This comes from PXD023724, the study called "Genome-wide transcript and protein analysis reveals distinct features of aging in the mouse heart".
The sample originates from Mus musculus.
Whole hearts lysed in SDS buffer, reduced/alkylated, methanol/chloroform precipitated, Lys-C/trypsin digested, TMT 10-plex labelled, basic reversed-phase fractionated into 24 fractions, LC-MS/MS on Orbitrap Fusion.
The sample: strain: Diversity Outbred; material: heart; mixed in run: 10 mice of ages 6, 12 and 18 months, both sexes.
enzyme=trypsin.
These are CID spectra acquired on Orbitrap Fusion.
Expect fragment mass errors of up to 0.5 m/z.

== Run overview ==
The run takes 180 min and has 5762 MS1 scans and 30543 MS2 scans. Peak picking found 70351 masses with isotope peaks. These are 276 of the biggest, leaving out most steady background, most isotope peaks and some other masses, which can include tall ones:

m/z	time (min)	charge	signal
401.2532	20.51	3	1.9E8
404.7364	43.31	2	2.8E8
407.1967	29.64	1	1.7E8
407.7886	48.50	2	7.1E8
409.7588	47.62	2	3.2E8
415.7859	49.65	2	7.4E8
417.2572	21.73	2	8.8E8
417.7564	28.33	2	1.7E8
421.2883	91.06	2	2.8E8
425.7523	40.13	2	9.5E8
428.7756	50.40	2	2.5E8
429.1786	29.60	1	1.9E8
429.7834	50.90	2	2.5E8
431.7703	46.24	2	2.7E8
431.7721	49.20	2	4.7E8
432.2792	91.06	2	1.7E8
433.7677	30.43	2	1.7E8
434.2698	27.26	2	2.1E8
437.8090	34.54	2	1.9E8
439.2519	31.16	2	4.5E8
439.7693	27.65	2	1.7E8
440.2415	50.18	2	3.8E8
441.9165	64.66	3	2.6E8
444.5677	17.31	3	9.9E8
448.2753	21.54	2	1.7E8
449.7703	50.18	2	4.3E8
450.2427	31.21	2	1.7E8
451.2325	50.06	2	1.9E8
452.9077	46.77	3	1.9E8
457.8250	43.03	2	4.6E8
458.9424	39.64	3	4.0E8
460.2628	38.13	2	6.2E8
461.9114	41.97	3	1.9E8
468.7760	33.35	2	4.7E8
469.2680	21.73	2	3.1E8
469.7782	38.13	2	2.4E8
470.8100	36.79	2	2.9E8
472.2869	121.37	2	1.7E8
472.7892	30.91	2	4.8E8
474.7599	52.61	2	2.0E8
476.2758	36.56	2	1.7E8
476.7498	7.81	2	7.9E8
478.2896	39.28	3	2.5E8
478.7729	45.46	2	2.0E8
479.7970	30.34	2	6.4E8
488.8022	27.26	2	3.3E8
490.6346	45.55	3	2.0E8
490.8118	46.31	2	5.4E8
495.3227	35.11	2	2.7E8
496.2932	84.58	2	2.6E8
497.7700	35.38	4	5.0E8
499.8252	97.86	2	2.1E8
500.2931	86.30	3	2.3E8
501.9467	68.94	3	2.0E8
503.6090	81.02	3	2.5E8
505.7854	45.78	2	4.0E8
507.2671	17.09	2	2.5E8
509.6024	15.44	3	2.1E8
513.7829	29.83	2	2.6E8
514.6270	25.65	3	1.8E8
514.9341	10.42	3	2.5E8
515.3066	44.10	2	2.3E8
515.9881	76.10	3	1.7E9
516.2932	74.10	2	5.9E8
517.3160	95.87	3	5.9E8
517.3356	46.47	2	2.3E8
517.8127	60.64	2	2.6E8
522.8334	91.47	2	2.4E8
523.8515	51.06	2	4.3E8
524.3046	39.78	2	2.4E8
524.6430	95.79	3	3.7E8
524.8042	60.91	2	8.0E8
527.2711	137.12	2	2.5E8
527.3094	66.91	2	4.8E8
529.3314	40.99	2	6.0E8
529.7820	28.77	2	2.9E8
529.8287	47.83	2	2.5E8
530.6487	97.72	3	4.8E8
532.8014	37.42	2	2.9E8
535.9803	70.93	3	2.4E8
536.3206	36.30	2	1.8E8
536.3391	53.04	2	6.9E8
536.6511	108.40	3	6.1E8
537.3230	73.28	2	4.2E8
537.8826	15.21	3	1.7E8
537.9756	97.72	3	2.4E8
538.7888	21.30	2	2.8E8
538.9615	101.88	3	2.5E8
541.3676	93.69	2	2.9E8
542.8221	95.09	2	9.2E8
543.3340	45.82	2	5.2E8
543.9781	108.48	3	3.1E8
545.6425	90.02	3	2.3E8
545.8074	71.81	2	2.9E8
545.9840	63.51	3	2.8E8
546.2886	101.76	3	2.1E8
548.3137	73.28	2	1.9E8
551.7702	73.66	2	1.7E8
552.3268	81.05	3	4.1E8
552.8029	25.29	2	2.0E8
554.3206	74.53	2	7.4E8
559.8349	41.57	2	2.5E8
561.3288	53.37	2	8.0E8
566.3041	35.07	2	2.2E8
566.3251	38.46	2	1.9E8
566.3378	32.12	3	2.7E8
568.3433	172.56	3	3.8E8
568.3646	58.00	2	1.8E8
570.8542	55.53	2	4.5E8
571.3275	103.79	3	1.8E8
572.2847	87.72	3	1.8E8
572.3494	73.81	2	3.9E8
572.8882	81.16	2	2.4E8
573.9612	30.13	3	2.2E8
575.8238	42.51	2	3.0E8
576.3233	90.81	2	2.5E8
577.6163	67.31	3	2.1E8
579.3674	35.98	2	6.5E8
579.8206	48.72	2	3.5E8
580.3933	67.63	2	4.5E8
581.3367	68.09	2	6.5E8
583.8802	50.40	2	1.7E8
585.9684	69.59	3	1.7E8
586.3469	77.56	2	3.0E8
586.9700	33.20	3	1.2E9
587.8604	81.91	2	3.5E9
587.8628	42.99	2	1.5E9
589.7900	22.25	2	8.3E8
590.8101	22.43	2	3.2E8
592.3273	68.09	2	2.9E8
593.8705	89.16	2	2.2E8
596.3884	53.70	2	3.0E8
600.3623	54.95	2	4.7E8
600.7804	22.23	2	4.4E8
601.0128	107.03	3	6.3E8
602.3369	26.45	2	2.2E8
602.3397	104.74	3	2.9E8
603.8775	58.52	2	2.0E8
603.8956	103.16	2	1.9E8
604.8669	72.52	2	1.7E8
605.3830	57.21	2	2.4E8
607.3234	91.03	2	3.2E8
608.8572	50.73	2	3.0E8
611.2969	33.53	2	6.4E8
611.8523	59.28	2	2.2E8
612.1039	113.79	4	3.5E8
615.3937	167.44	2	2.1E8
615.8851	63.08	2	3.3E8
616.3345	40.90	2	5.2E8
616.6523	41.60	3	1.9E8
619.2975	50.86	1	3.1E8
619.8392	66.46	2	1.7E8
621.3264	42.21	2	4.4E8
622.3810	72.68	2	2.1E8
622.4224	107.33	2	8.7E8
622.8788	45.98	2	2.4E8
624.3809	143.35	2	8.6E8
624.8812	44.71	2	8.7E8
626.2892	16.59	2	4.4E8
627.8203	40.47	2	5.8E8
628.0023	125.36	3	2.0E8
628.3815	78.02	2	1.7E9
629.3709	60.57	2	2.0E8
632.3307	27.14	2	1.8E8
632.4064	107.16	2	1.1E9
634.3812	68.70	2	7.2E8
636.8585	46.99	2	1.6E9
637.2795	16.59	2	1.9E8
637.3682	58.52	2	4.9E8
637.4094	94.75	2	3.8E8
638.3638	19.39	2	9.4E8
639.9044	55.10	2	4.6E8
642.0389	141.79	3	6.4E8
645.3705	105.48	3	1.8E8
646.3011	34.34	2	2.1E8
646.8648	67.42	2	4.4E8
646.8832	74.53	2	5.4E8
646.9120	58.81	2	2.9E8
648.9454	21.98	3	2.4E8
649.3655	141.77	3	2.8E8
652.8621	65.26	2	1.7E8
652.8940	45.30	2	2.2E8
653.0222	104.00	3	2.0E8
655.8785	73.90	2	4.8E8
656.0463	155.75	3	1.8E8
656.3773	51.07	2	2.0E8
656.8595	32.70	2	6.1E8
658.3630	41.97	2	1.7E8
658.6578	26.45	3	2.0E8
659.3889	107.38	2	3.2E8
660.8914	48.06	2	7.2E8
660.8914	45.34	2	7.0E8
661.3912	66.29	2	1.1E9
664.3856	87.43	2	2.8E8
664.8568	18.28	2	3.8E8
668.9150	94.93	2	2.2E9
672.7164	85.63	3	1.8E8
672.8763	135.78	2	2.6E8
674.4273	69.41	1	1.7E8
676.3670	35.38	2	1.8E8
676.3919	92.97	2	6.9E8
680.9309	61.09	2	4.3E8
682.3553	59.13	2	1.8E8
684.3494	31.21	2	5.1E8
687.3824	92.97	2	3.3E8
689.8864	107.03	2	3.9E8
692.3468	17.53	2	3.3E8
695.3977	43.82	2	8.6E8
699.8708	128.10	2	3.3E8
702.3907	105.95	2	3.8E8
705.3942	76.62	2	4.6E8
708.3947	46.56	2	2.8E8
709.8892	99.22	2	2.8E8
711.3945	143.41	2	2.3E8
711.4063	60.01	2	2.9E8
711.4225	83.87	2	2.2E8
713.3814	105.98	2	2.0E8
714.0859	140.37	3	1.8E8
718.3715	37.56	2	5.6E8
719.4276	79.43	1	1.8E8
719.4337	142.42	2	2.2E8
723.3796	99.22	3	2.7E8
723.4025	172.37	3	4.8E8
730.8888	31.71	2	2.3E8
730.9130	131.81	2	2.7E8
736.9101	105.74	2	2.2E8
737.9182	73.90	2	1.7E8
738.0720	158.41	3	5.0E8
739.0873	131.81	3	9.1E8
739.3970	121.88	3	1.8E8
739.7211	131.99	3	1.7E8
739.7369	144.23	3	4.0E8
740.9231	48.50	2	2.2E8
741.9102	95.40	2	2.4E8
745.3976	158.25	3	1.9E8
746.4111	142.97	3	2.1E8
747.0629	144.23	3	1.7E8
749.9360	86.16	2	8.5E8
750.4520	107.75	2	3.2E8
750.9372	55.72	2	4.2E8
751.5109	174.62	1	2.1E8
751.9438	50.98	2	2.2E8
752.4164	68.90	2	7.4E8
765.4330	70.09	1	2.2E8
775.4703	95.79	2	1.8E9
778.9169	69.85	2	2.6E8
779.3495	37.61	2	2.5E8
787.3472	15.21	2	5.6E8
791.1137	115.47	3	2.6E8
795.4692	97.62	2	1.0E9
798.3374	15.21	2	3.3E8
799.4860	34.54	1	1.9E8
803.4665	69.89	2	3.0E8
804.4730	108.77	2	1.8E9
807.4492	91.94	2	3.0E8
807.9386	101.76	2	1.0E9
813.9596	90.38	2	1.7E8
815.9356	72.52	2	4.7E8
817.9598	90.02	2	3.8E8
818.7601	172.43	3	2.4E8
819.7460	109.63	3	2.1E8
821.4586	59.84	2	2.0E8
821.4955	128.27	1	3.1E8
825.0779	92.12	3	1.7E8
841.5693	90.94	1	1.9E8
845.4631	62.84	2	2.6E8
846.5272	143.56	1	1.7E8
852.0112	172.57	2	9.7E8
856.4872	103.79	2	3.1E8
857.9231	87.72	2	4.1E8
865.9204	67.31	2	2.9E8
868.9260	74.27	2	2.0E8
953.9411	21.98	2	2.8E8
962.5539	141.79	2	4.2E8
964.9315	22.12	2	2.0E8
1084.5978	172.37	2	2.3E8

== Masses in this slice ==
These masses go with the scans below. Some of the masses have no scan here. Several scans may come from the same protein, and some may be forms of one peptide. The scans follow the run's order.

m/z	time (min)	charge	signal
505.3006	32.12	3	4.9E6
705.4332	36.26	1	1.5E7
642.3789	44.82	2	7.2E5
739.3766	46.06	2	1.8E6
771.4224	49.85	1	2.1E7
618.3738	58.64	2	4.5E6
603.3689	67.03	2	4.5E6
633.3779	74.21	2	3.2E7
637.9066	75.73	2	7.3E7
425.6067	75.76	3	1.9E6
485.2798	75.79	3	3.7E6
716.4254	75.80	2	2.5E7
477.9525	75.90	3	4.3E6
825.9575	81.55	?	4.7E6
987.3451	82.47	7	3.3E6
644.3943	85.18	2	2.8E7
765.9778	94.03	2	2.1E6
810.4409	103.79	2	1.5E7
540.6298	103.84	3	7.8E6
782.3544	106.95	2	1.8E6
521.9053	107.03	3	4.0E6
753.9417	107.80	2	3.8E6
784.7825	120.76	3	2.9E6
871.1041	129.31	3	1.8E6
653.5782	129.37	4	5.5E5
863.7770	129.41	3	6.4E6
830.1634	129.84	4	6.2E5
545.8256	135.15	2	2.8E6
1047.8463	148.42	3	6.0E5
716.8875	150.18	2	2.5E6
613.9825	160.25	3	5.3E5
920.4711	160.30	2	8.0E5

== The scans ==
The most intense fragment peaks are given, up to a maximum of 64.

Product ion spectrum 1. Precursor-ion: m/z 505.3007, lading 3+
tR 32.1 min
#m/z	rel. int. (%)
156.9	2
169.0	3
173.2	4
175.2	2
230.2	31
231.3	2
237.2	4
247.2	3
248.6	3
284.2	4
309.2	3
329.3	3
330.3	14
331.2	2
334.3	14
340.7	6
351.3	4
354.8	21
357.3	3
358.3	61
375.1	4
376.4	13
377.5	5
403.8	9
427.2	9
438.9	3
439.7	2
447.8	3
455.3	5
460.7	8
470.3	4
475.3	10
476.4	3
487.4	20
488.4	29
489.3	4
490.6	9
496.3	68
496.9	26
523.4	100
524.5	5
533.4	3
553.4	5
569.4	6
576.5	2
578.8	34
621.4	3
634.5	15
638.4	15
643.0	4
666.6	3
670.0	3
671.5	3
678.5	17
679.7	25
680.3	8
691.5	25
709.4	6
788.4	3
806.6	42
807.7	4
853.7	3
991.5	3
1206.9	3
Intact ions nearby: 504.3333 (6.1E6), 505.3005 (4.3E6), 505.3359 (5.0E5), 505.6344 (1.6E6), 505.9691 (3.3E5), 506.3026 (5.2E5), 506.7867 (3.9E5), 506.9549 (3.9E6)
Fragment ions: 376.4 y1 | 523.4 y2 | 638.4 y3 | 709.4 y4 | 806.6 y5 | 578.8 y8 2+ | 358.3 b1 | 455.3 b2 | 354.8 b4 2+ | 438.9 b6 2+ | 991.5 b7 | 496.3 b7 2+ | 621.4 y3-NH3 | 487.4 b7-H2O 2+ | 330.3 a1 | 691.5 y4-H2O or b4-NH3 | 524.5 y2 isotope | 807.7 y5 isotope
Proposed peptide: (tmt)-QPPRPADFK(tmt) 0.99
Source protein: Ras-related protein Rab-12 (Rab12, P35283)

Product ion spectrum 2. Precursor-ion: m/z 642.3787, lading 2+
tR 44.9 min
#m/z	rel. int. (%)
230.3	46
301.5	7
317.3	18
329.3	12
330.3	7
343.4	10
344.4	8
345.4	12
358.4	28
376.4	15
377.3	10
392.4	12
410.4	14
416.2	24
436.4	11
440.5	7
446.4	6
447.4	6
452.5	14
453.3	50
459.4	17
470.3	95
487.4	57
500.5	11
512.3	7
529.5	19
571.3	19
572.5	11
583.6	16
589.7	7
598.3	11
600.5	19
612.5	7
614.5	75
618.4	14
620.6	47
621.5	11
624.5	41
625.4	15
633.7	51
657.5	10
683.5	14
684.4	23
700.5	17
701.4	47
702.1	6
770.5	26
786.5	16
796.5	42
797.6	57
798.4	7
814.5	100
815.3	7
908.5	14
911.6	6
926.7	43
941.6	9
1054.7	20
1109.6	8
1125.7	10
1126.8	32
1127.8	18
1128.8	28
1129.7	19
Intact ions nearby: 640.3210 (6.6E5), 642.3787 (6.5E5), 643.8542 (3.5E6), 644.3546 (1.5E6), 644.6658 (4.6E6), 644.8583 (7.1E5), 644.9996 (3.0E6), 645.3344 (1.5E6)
Fragment ions: 470.3 y4 | 583.6 y5 | 797.6 y7 | 926.7 y8 | 358.4 b1 | 487.4 b2 | 600.5 b3 | 701.4 b4 | 814.5 b5 | 911.6 b6 | 1109.6 b8 | 453.3 y4-NH3 | 683.5 b4-H2O | 796.5 b5-H2O | 459.4 a2 | 786.5 a5 | 684.4 y6 or b4-NH3 | 633.7 precursor-H2O 2+ | 798.4 y7 isotope
Proposed peptide: (tmt)-QEITLPPTR 0.99
Source protein: Cell surface glycoprotein MUC18 (Mcam, Q8R2Y2)

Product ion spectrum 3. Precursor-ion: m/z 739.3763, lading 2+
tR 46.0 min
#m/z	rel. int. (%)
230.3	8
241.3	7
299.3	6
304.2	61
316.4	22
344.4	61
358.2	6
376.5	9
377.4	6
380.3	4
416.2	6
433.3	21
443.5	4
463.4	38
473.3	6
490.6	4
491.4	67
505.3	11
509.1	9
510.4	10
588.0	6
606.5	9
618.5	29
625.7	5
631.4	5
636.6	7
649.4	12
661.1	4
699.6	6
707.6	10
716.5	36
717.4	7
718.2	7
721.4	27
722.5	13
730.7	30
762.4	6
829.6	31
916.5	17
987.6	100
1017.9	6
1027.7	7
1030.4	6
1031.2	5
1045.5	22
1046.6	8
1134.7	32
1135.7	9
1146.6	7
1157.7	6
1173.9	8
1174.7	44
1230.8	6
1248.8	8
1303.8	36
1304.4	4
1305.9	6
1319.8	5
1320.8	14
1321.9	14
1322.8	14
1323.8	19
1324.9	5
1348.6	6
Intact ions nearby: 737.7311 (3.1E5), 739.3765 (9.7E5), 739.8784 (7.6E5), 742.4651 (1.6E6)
Fragment ions: 304.2 y2 | 433.3 y3 | 649.4 y5 | 762.4 y6 | 987.6 y8 | 1134.7 y9 | 344.4 b1 | 491.4 b2 | 716.5 b4 | 829.6 b5 | 916.5 b6 | 1045.5 b7 | 1174.7 b8 | 1303.8 b9 | 416.2 y3-NH3 | 631.4 y5-H2O | 473.3 b2-H2O | 1027.7 b7-H2O | 1157.7 b8-NH3 | 463.4 a2 | 1146.6 a8 | 316.4 a1 or y5-H2O 2+ | 730.7 precursor-H2O 2+ | 717.4 b4 isotope | 1046.6 b7 isotope | 1135.7 y9 isotope
Proposed peptide: (tmt)-NFPQLSEEER 0.99
Source protein: Transmembrane protein 41B (Tmem41b, Q8K1A5)

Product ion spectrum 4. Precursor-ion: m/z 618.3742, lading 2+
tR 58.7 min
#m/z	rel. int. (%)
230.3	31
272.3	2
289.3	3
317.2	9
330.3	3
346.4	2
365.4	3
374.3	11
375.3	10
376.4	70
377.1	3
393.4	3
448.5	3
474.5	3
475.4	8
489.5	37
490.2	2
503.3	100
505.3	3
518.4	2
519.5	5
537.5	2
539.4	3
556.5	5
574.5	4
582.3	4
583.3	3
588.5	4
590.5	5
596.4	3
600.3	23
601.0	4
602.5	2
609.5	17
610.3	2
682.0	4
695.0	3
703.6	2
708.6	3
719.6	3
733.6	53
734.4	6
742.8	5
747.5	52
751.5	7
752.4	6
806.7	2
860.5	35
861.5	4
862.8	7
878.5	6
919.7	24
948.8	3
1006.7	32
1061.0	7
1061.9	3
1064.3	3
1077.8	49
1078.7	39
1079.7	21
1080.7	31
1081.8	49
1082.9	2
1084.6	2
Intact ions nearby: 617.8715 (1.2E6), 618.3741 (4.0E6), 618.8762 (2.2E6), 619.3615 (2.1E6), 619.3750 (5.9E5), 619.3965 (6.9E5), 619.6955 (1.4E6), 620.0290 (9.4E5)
Fragment ions: 376.4 y1 | 489.5 y2 | 733.6 y4 | 862.8 y5 | 919.7 y6 | 317.2 b1 | 374.3 b2 | 503.3 b3 | 747.5 b5 | 860.5 b6 | 602.5 y3-H2O | 289.3 a1 | 346.4 a2 | 475.4 a3 | 609.5 precursor-H2O 2+ | 734.4 y4 isotope | 861.5 b6 isotope
Proposed peptide: (tmt)-SGELMIK(tmt) 0.50; else other 0.50
Source protein: FYVE and coiled-coil domain-containing protein 1 (Fyco1, Q8VDC1), if the peptide is right

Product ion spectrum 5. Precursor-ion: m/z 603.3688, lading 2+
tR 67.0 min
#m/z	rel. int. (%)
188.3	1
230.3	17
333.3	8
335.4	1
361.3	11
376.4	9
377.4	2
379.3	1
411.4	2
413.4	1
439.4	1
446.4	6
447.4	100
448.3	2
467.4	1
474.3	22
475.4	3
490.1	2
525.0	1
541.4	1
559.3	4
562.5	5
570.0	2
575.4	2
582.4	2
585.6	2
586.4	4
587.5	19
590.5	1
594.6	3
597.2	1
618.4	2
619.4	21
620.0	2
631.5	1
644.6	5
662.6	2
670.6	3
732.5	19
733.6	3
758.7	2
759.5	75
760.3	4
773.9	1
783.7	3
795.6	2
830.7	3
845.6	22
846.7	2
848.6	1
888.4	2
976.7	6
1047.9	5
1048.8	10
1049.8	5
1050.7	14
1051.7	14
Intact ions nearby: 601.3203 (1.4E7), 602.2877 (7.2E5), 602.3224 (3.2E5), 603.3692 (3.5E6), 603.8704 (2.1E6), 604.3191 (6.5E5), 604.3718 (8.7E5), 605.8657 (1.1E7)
Fragment ions: 376.4 y1 | 447.4 y2 | 562.5 y3 | 619.4 y4 | 732.5 y5 | 845.6 y6 | 361.3 b1 | 474.3 b2 | 587.5 b3 | 644.6 b4 | 759.5 b5 | 830.7 b6 | 333.3 a1 | 446.4 a2 | 594.6 precursor-H2O 2+ | 377.4 y1 isotope | 448.3 y2 isotope | 475.4 b2 isotope | 733.6 y5 isotope | 760.3 b5 isotope | 846.7 y6 isotope
Proposed peptide: (tmt)-MLLGDAK(tmt) 0.99
Source protein: NAD(P) transhydrogenase, mitochondrial (Nnt, Q61941)

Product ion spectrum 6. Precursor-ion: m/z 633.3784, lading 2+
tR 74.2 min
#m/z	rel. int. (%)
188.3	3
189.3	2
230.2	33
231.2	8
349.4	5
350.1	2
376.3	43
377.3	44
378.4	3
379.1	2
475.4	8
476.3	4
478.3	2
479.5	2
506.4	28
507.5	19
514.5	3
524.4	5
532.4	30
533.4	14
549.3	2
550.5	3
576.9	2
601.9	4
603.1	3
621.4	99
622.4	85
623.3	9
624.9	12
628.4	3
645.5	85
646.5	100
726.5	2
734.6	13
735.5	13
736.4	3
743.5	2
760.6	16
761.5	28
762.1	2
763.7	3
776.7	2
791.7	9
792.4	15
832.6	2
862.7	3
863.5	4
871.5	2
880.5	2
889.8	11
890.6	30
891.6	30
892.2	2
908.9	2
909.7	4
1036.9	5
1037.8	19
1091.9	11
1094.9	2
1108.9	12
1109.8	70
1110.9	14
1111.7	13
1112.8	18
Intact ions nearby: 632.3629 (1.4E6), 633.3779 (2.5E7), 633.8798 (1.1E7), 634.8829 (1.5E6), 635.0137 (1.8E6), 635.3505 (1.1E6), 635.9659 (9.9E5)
Fragment ions: 376.3 y1 | 475.4 y2 | 532.4 y3 | 645.5 y4 | 760.6 y5 | 889.8 y6 | 377.3 b1 | 506.4 b2 | 621.4 b3 | 734.6 b4 | 791.7 b5 | 890.6 b6 | 514.5 y3-H2O | 628.4 y4-NH3 | 871.5 y6-H2O | 349.4 a1 | 478.3 a2 | 378.4 b1 isotope | 533.4 y3 isotope
Proposed peptide: (tmt)-FQ(deam)DLGVK(tmt) 0.99
Source protein: Septin-9 (Septin9, Q80UG5)

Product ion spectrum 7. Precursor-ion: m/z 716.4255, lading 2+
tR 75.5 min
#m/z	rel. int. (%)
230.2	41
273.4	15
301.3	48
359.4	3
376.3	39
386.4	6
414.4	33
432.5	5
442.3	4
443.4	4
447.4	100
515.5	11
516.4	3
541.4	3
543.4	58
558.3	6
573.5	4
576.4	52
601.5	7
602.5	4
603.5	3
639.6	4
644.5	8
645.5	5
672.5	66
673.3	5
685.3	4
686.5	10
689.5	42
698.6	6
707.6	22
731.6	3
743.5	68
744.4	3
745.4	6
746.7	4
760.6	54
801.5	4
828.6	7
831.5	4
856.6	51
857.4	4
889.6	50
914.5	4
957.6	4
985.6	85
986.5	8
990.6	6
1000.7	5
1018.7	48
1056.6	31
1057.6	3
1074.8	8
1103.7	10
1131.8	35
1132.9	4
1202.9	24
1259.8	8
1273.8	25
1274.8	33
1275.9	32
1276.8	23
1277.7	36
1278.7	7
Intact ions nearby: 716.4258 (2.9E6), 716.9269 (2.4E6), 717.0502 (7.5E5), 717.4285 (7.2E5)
Fragment ions: 376.3 y1 | 447.4 y2 | 576.4 y3 | 689.5 y4 | 760.6 y5 | 889.6 y6 | 1018.7 y7 | 1131.8 y8 | 301.3 b1 | 414.4 b2 | 543.4 b3 | 672.5 b4 | 743.5 b5 | 856.6 b6 | 985.6 b7 | 1056.6 b8 | 359.4 y1-NH3 | 558.3 y3-H2O | 1000.7 y7-H2O | 273.4 a1 | 386.4 a2 | 515.5 a3 | 644.5 a4 | 828.6 a6 | 957.6 a7 | 707.6 precursor-H2O 2+ | 673.3 b4 isotope | 744.4 b5 isotope | 857.4 b6 isotope | 986.5 b7 isotope | 1057.6 b8 isotope | 1132.9 y8 isotope
Proposed peptide: (tmt)-ALEEALEAK(tmt) 0.99
Source protein: Myosin-11 (Myh11, O08638) (or a close relative)

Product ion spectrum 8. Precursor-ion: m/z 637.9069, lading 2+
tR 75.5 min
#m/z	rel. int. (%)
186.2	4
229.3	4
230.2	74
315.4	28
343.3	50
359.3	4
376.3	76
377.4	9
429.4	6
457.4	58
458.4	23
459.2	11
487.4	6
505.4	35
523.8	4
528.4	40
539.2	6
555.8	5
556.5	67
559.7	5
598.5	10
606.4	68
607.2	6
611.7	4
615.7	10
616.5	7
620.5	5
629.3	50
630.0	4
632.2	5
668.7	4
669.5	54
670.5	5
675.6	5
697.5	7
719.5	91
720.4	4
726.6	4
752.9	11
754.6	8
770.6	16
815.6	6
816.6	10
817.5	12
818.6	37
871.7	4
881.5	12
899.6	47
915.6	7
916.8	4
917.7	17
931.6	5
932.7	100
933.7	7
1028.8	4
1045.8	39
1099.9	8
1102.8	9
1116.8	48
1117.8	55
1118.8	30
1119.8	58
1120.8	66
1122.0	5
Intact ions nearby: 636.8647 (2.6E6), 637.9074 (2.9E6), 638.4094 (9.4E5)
Fragment ions: 376.3 y1 | 505.4 y2 | 606.4 y3 | 719.5 y4 | 818.6 y5 | 932.7 y6 | 343.3 b1 | 457.4 b2 | 556.5 b3 | 669.5 b4 | 770.6 b5 | 899.6 b6 | 359.3 y1-NH3 | 487.4 y2-H2O | 915.6 y6-NH3 | 881.5 b6-H2O | 315.4 a1 | 429.4 a2 | 528.4 a3 | 629.3 precursor-H2O 2+ | 377.4 y1 isotope | 458.4 b2 isotope | 607.2 y3 isotope | 670.5 b4 isotope | 720.4 y4 isotope | 933.7 y6 isotope
Proposed peptide: (tmt)-LNVLTEK(tmt) 0.95
Source protein: Myosin light chain kinase 3 (Mylk3, Q3UIZ8) (or a close relative)

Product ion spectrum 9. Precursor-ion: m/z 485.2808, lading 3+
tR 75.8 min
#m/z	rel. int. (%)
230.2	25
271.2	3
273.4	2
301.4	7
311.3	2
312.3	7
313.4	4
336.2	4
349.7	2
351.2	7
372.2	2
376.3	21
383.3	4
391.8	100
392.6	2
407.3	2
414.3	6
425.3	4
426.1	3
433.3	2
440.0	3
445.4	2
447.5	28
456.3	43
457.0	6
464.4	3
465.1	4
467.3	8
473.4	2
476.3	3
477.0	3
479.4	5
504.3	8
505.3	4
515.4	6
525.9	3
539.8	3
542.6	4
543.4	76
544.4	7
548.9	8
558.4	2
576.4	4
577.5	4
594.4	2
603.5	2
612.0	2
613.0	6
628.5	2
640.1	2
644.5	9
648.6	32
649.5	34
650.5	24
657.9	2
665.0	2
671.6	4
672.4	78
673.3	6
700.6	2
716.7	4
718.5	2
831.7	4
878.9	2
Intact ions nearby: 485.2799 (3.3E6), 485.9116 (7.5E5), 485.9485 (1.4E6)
Compared with scan 7, the neutral mass is about 21.98 Da heavier. The peaks in common include that scan's b1, b2, b3, y1, y2 and y3.
Fragment ions: 376.3 y1 | 447.5 y2 | 576.4 y3 | 456.3 y6 2+ | 577.5 y8 2+ | 301.4 b1 | 414.3 b2 | 543.4 b3 | 383.3 b5 2+ | 504.3 b7 2+ | 558.4 y3-H2O | 672.4 y4-NH3 | 515.4 a3 | 544.4 b3 isotope | 673.3 y4-NH3 isotope
Proposed peptide: (tmt)-ALEEALEAK(tmt), carrying a sodium ion in place of a proton (+21.982 Da) at an undetermined site 0.90
Source protein: Myosin-11 (Myh11, O08638) (or a close relative)

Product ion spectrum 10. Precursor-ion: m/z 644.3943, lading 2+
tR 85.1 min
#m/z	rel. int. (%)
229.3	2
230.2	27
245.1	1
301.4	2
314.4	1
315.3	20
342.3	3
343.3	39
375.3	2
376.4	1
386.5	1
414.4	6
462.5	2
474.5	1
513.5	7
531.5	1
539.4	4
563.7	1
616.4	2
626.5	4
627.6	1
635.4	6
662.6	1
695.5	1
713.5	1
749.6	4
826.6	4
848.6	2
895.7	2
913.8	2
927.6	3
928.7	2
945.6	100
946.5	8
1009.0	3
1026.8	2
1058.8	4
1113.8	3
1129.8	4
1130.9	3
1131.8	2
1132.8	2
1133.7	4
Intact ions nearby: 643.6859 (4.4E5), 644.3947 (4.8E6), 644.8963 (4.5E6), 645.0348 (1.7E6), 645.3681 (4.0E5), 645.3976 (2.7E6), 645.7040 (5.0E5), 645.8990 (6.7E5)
Fragment ions: 375.3 y3 | 749.6 y7 | 945.6 y9 | 343.3 b1 | 539.4 b3 | 626.5 b4 | 826.6 b6 | 913.8 b7 | 1026.8 b8 | 1113.8 b9 | 927.6 y9-H2O | 695.5 b5-H2O | 895.7 b7-H2O | 315.3 a1 | 635.4 precursor-H2O 2+ | 627.6 b4 isotope | 946.5 y9 isotope
Proposed peptide: (tmt)-LPVSSLSISR 0.99
Source protein: Small ribosomal subunit protein mS27 (Mrps27, Q8BK72)

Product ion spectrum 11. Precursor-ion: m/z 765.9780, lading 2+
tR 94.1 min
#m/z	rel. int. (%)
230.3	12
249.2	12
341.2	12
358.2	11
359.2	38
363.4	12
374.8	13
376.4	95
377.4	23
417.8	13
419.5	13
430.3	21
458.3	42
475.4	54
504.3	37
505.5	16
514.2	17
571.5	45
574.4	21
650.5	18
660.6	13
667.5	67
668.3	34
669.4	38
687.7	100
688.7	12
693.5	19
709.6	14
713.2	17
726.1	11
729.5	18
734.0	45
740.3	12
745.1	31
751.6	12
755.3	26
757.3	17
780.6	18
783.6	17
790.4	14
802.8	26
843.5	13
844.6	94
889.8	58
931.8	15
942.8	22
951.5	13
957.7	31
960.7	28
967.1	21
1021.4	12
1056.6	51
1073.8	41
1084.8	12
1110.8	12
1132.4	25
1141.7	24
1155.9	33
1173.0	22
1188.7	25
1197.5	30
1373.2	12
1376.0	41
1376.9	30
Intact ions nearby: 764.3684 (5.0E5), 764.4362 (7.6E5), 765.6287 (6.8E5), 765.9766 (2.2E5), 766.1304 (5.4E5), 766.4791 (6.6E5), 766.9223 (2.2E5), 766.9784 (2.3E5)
Fragment ions: 376.4 y1 | 475.4 y2 | 574.4 y3 | 687.7 y4 | 802.8 y5 | 889.8 y6 | 960.7 y7 | 1073.8 y8 | 1173.0 y9 | 359.2 b1 | 458.3 b2 | 571.5 b3 | 729.5 b5 | 844.6 b6 | 957.7 b7 | 1056.6 b8 | 1155.9 b9 | 942.8 y7-H2O | 430.3 a2 | 757.3 precursor-H2O 2+ | 377.4 y1 isotope | 688.7 y4 isotope
Proposed peptide: (tmt)-EVLASDLVVK(tmt) 0.99
Source protein: NAD(P) transhydrogenase, mitochondrial (Nnt, Q61941)

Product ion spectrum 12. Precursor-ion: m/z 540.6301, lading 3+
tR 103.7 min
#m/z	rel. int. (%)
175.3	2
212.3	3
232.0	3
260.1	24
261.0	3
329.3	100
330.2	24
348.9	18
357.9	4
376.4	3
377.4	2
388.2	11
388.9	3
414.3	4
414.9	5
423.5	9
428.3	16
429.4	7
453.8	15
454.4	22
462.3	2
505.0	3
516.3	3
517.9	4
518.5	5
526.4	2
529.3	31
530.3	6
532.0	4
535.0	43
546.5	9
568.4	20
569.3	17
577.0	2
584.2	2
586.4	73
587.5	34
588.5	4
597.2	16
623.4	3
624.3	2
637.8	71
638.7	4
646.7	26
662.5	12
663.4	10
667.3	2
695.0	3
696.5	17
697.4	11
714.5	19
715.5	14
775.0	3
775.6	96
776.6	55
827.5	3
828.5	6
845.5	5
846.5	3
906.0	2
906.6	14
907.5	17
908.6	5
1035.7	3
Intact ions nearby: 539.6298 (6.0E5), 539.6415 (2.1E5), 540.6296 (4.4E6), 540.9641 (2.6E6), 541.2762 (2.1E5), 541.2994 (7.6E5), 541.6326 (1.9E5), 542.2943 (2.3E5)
Fragment ions: 175.3 y1 | 428.3 y4 | 529.3 y5 | 586.4 y6 | 714.5 y7 | 357.9 y7 2+ | 845.5 y8 | 423.5 y8 2+ | 662.5 b4 | 775.6 b5 | 906.6 b6 | 453.8 b6 2+ | 517.9 b7 2+ | 546.5 b8 2+ | 597.2 b9 2+ | 695.0 b11 2+ | 348.9 y7-H2O 2+ | 414.3 y8-H2O 2+ | 329.3 y3 or b1 | 646.7 b10 2+ or y12 2+ | 535.0 precursor-H2O 3+ | 530.3 y5 isotope | 587.5 y6 isotope | 776.6 b5 isotope | 846.5 y8 isotope
Proposed peptide: (tmt)-VADFIMQGTVPGR 0.99
Source protein: Myosin light chain kinase 3 (Mylk3, Q3UIZ8)

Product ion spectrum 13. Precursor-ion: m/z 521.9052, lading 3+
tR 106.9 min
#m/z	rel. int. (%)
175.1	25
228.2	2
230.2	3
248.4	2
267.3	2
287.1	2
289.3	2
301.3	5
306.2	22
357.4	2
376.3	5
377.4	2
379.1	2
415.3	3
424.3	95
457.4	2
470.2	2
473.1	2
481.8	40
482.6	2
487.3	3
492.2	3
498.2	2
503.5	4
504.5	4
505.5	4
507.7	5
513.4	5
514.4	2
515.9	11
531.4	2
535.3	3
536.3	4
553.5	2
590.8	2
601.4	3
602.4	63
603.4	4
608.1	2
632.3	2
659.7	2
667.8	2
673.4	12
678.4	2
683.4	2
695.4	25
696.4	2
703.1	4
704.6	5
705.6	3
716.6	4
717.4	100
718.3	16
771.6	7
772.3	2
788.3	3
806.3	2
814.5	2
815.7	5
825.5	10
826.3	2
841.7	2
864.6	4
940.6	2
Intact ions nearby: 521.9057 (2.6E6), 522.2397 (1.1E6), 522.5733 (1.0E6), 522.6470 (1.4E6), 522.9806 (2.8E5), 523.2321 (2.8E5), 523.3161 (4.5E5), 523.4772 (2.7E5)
Fragment ions: 175.1 y1 | 424.3 y7 2+ | 481.8 y8 2+ | 632.3 y10 2+ | 301.3 b1 | 487.3 b2 | 602.4 b3 | 717.4 b4 | 864.6 b5 | 695.4 b10 2+ | 535.3 y5-H2O | 536.3 y5-NH3 | 515.9 precursor-H2O 3+ | 603.4 b3 isotope | 718.3 b4 isotope
Proposed peptide: (tmt)-AWDDFFPGSDR + a sodium ion in place of a proton (+21.982 Da) (site open) 0.90
Source protein: PRA1 family protein 3 (Arl6ip5, Q8R5J9)

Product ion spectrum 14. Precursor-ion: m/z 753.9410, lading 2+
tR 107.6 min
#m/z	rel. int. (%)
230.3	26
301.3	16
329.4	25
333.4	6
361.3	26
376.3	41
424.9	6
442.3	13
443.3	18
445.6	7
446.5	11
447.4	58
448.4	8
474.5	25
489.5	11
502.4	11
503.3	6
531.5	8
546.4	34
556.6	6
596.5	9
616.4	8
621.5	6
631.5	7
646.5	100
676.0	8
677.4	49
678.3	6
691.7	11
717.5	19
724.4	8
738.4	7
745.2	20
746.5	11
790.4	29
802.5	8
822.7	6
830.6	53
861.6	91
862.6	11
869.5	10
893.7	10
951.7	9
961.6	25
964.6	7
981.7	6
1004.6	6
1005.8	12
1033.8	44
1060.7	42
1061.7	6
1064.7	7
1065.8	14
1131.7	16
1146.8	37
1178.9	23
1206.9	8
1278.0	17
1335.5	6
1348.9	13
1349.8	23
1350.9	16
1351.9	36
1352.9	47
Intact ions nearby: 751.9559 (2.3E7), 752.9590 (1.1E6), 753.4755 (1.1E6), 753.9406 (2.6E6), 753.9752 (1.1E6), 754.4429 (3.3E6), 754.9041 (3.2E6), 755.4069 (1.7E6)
Fragment ions: 376.3 y1 | 447.4 y2 | 546.4 y3 | 677.4 y4 | 790.4 y5 | 861.6 y6 | 1033.8 y8 | 1146.8 y9 | 361.3 b1 | 474.5 b2 | 531.5 b3 | 646.5 b4 | 717.5 b5 | 830.6 b6 | 961.6 b7 | 1060.7 b8 | 1131.7 b9 | 333.4 a1 | 446.5 a2 | 745.2 precursor-H2O 2+ | 448.4 y2 isotope | 678.3 y4 isotope | 862.6 y6 isotope | 1061.7 b8 isotope
Proposed peptide: (tmt)-MLGDAIMVAK(tmt) 0.99
Source protein: Atypical kinase COQ8A, mitochondrial (Coq8a, Q60936)

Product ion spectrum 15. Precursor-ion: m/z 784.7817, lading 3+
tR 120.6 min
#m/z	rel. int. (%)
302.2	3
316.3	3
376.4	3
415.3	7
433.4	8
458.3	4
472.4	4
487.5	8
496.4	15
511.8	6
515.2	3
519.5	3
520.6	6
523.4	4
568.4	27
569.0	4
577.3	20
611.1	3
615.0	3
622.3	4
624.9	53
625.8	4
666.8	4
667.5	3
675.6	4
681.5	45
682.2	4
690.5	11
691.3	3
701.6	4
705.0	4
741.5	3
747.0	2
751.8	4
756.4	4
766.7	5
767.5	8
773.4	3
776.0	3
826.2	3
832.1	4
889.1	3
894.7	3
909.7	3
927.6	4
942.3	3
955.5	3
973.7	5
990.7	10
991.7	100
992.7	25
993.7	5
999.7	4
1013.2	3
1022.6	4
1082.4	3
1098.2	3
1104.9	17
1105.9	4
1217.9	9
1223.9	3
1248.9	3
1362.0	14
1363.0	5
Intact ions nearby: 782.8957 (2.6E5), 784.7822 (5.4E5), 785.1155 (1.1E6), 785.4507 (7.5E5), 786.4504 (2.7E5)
Fragment ions: 376.4 y1 | 433.4 y2 | 520.6 y3 | 577.3 y4 | 690.5 y5 | 894.7 y7 | 991.7 y8 | 496.4 y8 2+ | 1104.9 y9 | 1217.9 y10 | 701.6 b5 | 909.7 b7 | 1022.6 b8 | 568.4 b9 2+ | 1248.9 b10 | 624.9 b10 2+ | 1362.0 b11 | 681.5 b11 2+ | 832.1 b14 2+ | 973.7 y8-H2O | 487.5 a3 | 992.7 y8 isotope | 1105.9 y9 isotope | 1363.0 b11 isotope
Proposed peptide: (tmt)-VGEGEHAILLLPGM(ox)LGSGK(tmt) 0.98
Source protein: Serine hydrolase BPHL (Bphl, Q8R164)

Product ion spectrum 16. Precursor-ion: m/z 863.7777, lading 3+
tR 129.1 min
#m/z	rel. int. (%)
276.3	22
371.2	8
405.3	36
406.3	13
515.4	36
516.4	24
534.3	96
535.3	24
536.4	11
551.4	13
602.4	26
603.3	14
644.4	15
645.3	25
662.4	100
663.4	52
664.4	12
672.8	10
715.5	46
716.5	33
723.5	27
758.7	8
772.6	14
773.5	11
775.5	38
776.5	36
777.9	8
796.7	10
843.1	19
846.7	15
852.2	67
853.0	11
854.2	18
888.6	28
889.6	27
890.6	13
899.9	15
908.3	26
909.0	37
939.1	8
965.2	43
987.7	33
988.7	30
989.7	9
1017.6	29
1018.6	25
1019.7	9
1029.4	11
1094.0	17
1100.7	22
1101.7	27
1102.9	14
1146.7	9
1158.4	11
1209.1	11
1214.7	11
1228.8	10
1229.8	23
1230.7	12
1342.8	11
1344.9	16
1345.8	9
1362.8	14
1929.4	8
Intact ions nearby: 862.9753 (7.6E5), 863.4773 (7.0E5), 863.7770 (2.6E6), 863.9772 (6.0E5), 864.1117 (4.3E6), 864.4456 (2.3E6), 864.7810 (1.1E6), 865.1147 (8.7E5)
Fragment ions: 276.3 y2 | 405.3 y3 | 534.3 y4 | 662.4 y5 | 775.5 y6 | 888.6 y7 | 1017.6 y8 | 909.0 y15 2+ | 515.4 b3 | 602.4 b4 | 715.5 b5 | 772.6 b6 | 987.7 b8 | 1100.7 b9 | 1228.8 b10 | 908.3 b15 2+ | 644.4 y5-H2O | 645.3 y5-NH3 | 777.9 b13-H2O 2+ | 406.3 y3 isotope | 535.3 y4 isotope | 663.4 y5 isotope
Proposed peptide: (tmt)-DVASLGSQLQDTQELLQEETR 0.99
Source protein: Myosin-11 (Myh11, O08638)

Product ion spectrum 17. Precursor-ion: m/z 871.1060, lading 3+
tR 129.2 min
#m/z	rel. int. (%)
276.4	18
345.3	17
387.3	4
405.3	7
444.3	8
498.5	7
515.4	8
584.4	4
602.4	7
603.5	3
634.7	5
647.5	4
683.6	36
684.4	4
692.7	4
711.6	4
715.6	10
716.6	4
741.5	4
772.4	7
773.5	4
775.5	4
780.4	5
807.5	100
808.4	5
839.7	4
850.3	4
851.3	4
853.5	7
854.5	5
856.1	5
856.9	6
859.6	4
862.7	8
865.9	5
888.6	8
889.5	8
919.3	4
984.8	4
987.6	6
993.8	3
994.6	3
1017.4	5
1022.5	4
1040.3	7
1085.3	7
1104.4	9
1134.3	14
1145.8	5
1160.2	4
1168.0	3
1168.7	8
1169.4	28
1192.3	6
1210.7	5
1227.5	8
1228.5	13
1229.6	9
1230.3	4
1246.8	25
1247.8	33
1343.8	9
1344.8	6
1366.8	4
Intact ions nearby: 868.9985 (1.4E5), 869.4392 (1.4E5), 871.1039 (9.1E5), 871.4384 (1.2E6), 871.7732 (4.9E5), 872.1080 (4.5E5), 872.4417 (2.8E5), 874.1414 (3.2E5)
Against scan 16, the neutral mass is about 21.98 Da heavier. Recurring here: that scan's b3, b4, b5, b8, y2, y3, y6 and y7.
Fragment ions: 276.4 y2 | 405.3 y3 | 775.5 y6 | 888.6 y7 | 1246.8 y10 | 1134.3 y20 2+ | 345.3 b1 | 444.3 b2 | 515.4 b3 | 602.4 b4 | 715.6 b5 | 859.6 b7 | 987.6 b8 | 683.6 b11 2+ | 1104.4 b18 2+ | 1168.7 b19 2+ | 387.3 y3-H2O | 584.4 b4-H2O | 853.5 b14-H2O 2+ | 603.5 b4 isotope | 716.6 b5 isotope
Proposed peptide: (tmt)-DVASLGSQLQDTQELLQEETR with a sodium ion in place of a proton (+21.982 Da) (unlocalised) 0.90
Source protein: Myosin-11 (Myh11, O08638)

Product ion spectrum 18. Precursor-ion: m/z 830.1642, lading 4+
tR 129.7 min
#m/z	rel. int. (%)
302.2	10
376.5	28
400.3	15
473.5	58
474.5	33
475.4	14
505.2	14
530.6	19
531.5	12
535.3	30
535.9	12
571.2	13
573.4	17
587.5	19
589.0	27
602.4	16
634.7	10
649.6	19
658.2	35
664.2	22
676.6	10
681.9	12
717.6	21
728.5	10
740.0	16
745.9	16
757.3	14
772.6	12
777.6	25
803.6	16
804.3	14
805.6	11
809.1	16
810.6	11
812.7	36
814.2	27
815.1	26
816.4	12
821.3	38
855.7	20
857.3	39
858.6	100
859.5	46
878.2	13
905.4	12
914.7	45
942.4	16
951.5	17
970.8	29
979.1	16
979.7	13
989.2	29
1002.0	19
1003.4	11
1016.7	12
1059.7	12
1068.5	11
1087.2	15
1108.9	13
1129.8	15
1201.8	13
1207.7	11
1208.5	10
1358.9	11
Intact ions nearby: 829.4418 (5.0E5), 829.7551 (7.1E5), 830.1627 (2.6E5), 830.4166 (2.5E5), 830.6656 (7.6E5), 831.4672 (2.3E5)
Fragment ions: 535.3 y4 | 400.3 y6 2+ | 573.4 y9 2+ | 745.9 y12 2+ | 803.6 y13 2+ | 858.6 b6 | 658.2 b8 2+ | 857.3 b11 2+ | 914.7 b12 2+ | 979.1 b13 2+ | 1087.2 b15 2+ | 859.5 b6 isotope
Proposed peptide: (tmt)-SSILLDVK(tmt)PWDDETDM(ox)AQLETC(cam)VR and a sodium ion in place of a proton (+21.982 Da), position not fixed by the fragments 0.40; else other 0.60
Source protein: Elongation factor 1-delta (Eef1d, P57776), if the peptide is right

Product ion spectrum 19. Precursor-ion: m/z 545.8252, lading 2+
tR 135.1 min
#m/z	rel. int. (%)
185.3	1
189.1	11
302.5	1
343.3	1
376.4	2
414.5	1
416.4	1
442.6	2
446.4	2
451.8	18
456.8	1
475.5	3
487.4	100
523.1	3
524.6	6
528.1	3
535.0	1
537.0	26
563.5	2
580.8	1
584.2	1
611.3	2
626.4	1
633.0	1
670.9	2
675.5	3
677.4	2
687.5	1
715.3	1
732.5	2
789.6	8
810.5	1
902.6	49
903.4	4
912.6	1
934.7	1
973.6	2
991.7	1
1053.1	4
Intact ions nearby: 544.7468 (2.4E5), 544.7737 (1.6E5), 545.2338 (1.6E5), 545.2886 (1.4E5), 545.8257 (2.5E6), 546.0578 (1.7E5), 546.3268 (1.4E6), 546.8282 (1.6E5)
Fragment ions: 189.1 y2 | 677.4 y7 | 675.5 b4 | 789.6 b6 | 902.6 b7 | 973.6 b8 | 537.0 precursor-H2O 2+ | 903.4 b7 isotope
Proposed peptide: (tmt)-LANFGGLAV 0.99
Source protein: Atypical kinase COQ8A, mitochondrial (Coq8a, Q60936)

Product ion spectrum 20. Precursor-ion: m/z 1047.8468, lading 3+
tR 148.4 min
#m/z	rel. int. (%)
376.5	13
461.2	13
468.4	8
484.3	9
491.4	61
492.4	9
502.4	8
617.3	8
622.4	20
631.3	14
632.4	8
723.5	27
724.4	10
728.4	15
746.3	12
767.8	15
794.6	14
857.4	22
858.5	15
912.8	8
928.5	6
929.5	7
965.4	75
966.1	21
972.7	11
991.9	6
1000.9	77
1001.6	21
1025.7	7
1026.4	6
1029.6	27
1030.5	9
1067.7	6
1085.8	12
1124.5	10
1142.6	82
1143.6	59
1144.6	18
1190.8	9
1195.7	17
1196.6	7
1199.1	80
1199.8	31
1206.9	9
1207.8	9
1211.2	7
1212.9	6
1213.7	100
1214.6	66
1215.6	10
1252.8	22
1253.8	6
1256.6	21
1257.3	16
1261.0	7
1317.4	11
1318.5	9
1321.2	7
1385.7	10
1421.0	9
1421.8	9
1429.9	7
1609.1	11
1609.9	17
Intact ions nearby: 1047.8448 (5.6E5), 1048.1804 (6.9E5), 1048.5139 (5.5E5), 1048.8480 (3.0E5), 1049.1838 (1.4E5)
Fragment ions: 376.5 y1 | 491.4 y2 | 622.4 y3 | 723.5 y4 | 794.6 y5 | 1067.7 y7 | 1195.7 y9 | 1252.8 y10 | 767.8 y13 2+ | 965.4 y17 2+ | 1000.9 y18 2+ | 1085.8 y20 2+ | 1199.1 y22 2+ | 1256.6 y23 2+ | 1385.7 y25 2+ | 502.4 b5 | 631.3 b6 | 746.3 b7 | 1029.6 b10 | 1142.6 b11 | 1213.7 b12 | 1261.0 b26 2+ | 484.3 b5-H2O | 728.4 b7-H2O | 1124.5 b11-H2O | 1317.4 b27-H2O 2+ | 492.4 y2 isotope | 724.4 y4 isotope | 1030.5 b10 isotope | 1143.6 b11 isotope | 1196.6 y9 isotope | 1214.6 b12 isotope | 1253.8 y10 isotope
Proposed peptide: (ac)-SGVSEEDPEGLAPQGLPALGGAC(cam)LATMDK(tmt) 0.99
Source protein: Myosin light chain kinase 3 (Mylk3, Q3UIZ8)

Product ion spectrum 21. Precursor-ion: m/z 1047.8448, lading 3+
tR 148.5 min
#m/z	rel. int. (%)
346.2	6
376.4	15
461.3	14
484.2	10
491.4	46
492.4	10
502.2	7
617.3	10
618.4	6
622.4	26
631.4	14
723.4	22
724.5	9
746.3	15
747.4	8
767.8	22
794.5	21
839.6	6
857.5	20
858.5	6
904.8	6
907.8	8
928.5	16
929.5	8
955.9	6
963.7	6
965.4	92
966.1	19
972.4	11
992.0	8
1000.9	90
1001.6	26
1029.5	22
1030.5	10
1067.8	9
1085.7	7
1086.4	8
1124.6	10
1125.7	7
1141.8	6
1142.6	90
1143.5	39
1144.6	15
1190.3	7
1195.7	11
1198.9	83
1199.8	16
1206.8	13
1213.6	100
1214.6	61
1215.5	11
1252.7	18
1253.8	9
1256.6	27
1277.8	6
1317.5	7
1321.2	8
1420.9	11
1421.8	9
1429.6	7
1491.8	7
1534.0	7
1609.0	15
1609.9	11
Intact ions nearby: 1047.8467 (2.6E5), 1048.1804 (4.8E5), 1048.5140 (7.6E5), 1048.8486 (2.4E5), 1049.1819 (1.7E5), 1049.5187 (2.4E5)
Same precursor as scan 20 and at about the same time. The peaks in common include that scan's y9, y10, y13 2+, y17 2+, y18 2+, y20 2+, y22 2+ and y23 2+.
Fragment ions: 376.4 y1 | 491.4 y2 | 622.4 y3 | 723.4 y4 | 794.5 y5 | 1067.8 y7 | 1195.7 y9 | 1252.7 y10 | 1534.0 y13 | 767.8 y13 2+ | 965.4 y17 2+ | 1000.9 y18 2+ | 1085.7 y20 2+ | 1198.9 y22 2+ | 1256.6 y23 2+ | 502.2 b5 | 631.4 b6 | 746.3 b7 | 972.4 b9 | 1029.5 b10 | 1142.6 b11 | 1213.6 b12 | 1124.6 b11-H2O | 1317.5 b27-H2O 2+ | 492.4 y2 isotope | 724.5 y4 isotope | 747.4 b7 isotope | 1030.5 b10 isotope | 1125.7 b11-H2O isotope | 1143.5 b11 isotope | 1214.6 b12 isotope | 1253.8 y10 isotope
Proposed peptide: (ac)-SGVSEEDPEGLAPQGLPALGGAC(cam)LATMDK(tmt) 0.99
Source protein: Myosin light chain kinase 3 (Mylk3, Q3UIZ8)

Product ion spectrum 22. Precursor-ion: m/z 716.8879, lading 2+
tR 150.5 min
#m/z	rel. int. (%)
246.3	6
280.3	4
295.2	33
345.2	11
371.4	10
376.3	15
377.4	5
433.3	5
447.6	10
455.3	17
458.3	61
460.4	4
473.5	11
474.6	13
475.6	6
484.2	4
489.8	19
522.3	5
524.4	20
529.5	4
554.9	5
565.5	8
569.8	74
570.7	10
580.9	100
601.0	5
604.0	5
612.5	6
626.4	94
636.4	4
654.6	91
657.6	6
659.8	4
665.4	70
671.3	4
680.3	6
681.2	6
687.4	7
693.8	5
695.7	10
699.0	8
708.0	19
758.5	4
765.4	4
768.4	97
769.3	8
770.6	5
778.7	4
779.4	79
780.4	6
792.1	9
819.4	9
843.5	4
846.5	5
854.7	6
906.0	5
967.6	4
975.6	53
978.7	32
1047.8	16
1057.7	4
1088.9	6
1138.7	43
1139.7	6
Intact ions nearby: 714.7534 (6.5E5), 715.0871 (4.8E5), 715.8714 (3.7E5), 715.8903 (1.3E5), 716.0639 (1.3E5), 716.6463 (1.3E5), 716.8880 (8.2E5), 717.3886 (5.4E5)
Fragment ions: 295.2 y2 | 455.3 y3 | 665.4 y5 | 779.4 y6 | 975.6 y8 | 345.2 b1 | 458.3 b2 | 654.6 b4 | 768.4 b5 | 978.7 b7 | 1138.7 b8 | 636.4 b4-H2O | 708.0 precursor-H2O 2+ | 769.3 b5 isotope | 780.4 y6 isotope | 1139.7 b8 isotope
Proposed peptide: (tmt)-DIPVNPLC(cam)IY 0.99
Source protein: Antithrombin-III (Serpinc1, P32261)

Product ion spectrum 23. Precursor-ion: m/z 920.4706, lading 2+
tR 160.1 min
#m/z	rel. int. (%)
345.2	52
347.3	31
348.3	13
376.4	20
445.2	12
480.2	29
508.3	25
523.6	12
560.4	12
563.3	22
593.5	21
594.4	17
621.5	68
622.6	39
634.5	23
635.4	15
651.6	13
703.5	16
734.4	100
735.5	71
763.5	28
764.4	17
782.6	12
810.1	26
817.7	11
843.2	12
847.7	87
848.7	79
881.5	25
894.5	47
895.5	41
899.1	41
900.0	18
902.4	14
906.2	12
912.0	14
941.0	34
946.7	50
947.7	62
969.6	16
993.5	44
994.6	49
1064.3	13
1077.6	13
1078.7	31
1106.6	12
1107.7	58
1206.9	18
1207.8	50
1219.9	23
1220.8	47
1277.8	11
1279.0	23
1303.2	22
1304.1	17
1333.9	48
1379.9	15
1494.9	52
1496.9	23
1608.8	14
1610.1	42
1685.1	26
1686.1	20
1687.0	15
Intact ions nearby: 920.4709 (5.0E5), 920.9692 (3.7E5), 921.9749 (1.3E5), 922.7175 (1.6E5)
Fragment ions: 347.3 y3 | 563.3 y5 | 634.5 y6 | 763.5 y7 | 894.5 y8 | 993.5 y9 | 1106.6 y10 | 345.2 b1 | 508.3 b2 | 621.5 b3 | 734.4 b4 | 847.7 b5 | 946.7 b6 | 1077.6 b7 | 1206.9 b8 | 1277.8 b9 | 1608.8 b12 | 480.2 a2 | 593.5 a3 | 764.4 y7 isotope
Proposed peptide: (tmt)-DYLLLVMEATDDGR 0.99
Source protein: Adipocyte plasma membrane-associated protein (Apmap, Q9D7N9)

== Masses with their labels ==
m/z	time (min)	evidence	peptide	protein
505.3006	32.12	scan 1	(tmt)-QPPRPADFK(tmt)	Rab12
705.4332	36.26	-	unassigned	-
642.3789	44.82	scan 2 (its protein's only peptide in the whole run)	(tmt)-QEITLPPTR	Mcam (rests on one peptide)
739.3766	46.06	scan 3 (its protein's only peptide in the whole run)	(tmt)-NFPQLSEEER	Tmem41b (rests on one peptide)
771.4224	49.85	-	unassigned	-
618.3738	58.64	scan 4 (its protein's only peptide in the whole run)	(tmt)-SGELMIK(tmt) (uncertain)	Fyco1, if the peptide is right (rests on one peptide)
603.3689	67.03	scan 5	(tmt)-MLLGDAK(tmt)	Nnt
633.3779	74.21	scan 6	(tmt)-FQ(deam)DLGVK(tmt)	Septin9
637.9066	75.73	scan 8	(tmt)-LNVLTEK(tmt)	Mylk3 (or a close relative)
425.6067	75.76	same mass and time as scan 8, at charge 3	(tmt)-LNVLTEK(tmt)	Mylk3 (or a close relative)
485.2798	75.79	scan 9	(tmt)-ALEEALEAK(tmt) + a sodium ion in place of a proton (+21.982 Da) (site open)	Myh11 (or a close relative)
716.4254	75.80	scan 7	(tmt)-ALEEALEAK(tmt)	Myh11 (or a close relative)
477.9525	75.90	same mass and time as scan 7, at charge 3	(tmt)-ALEEALEAK(tmt)	Myh11 (or a close relative)
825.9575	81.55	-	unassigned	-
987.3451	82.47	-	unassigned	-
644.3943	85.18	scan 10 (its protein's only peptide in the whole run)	(tmt)-LPVSSLSISR	Mrps27 (rests on one peptide)
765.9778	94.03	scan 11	(tmt)-EVLASDLVVK(tmt)	Nnt
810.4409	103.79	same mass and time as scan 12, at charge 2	(tmt)-VADFIMQGTVPGR	Mylk3
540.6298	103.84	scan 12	(tmt)-VADFIMQGTVPGR	Mylk3
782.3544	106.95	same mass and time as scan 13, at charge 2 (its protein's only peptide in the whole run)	(tmt)-AWDDFFPGSDR, carrying a sodium ion in place of a proton (+21.982 Da) at an undetermined site	Arl6ip5 (rests on one peptide)
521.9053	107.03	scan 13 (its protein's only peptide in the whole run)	(tmt)-AWDDFFPGSDR with a sodium ion in place of a proton (+21.982 Da) (unlocalised)	Arl6ip5 (rests on one peptide)
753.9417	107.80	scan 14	(tmt)-MLGDAIMVAK(tmt)	Coq8a
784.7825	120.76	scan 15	(tmt)-VGEGEHAILLLPGM(ox)LGSGK(tmt)	Bphl
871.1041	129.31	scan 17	(tmt)-DVASLGSQLQDTQELLQEETR + a sodium ion in place of a proton (+21.982 Da) (site open)	Myh11
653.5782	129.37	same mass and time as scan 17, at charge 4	(tmt)-DVASLGSQLQDTQELLQEETR with a sodium ion in place of a proton (+21.982 Da) (unlocalised)	Myh11
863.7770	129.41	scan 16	(tmt)-DVASLGSQLQDTQELLQEETR	Myh11
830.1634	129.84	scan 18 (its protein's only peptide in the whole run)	(tmt)-SSILLDVK(tmt)PWDDETDM(ox)AQLETC(cam)VR + a sodium ion in place of a proton (+21.982 Da) (site open) (only a guess)	Eef1d, if the peptide is right (rests on one peptide)
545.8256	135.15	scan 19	(tmt)-LANFGGLAV	Coq8a
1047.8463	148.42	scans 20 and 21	(ac)-SGVSEEDPEGLAPQGLPALGGAC(cam)LATMDK(tmt)	Mylk3
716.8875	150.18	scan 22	(tmt)-DIPVNPLC(cam)IY	Serpinc1
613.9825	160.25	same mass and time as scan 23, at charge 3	(tmt)-DYLLLVMEATDDGR	Apmap
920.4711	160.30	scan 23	(tmt)-DYLLLVMEATDDGR	Apmap

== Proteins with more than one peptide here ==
- Scans 5 and 11: 2 peptides of NAD(P) transhydrogenase, mitochondrial (Nnt, Q61941). These scans cover residues 118-127 and 1064-1070 of its 1086 residues.
- Scans 7, 9, 16 and 17: 2 peptides of Myosin-11 (Myh11, O08638). These scans cover residues 1309-1329 and 1491-1499 of its 1972 residues. 1 of the peptides could also come from a close relative.
- Scans 8, 12, 20 and 21: 3 peptides of Myosin light chain kinase 3 (Mylk3, Q3UIZ8). These scans cover residues 2-30, 32-38 and 140-152 of its 795 residues. 1 of the peptides could also come from a close relative.
- Scans 14 and 19: 2 peptides of Atypical kinase COQ8A, mitochondrial (Coq8a, Q60936). These scans cover residues 4-13 and 211-219 of its 645 residues.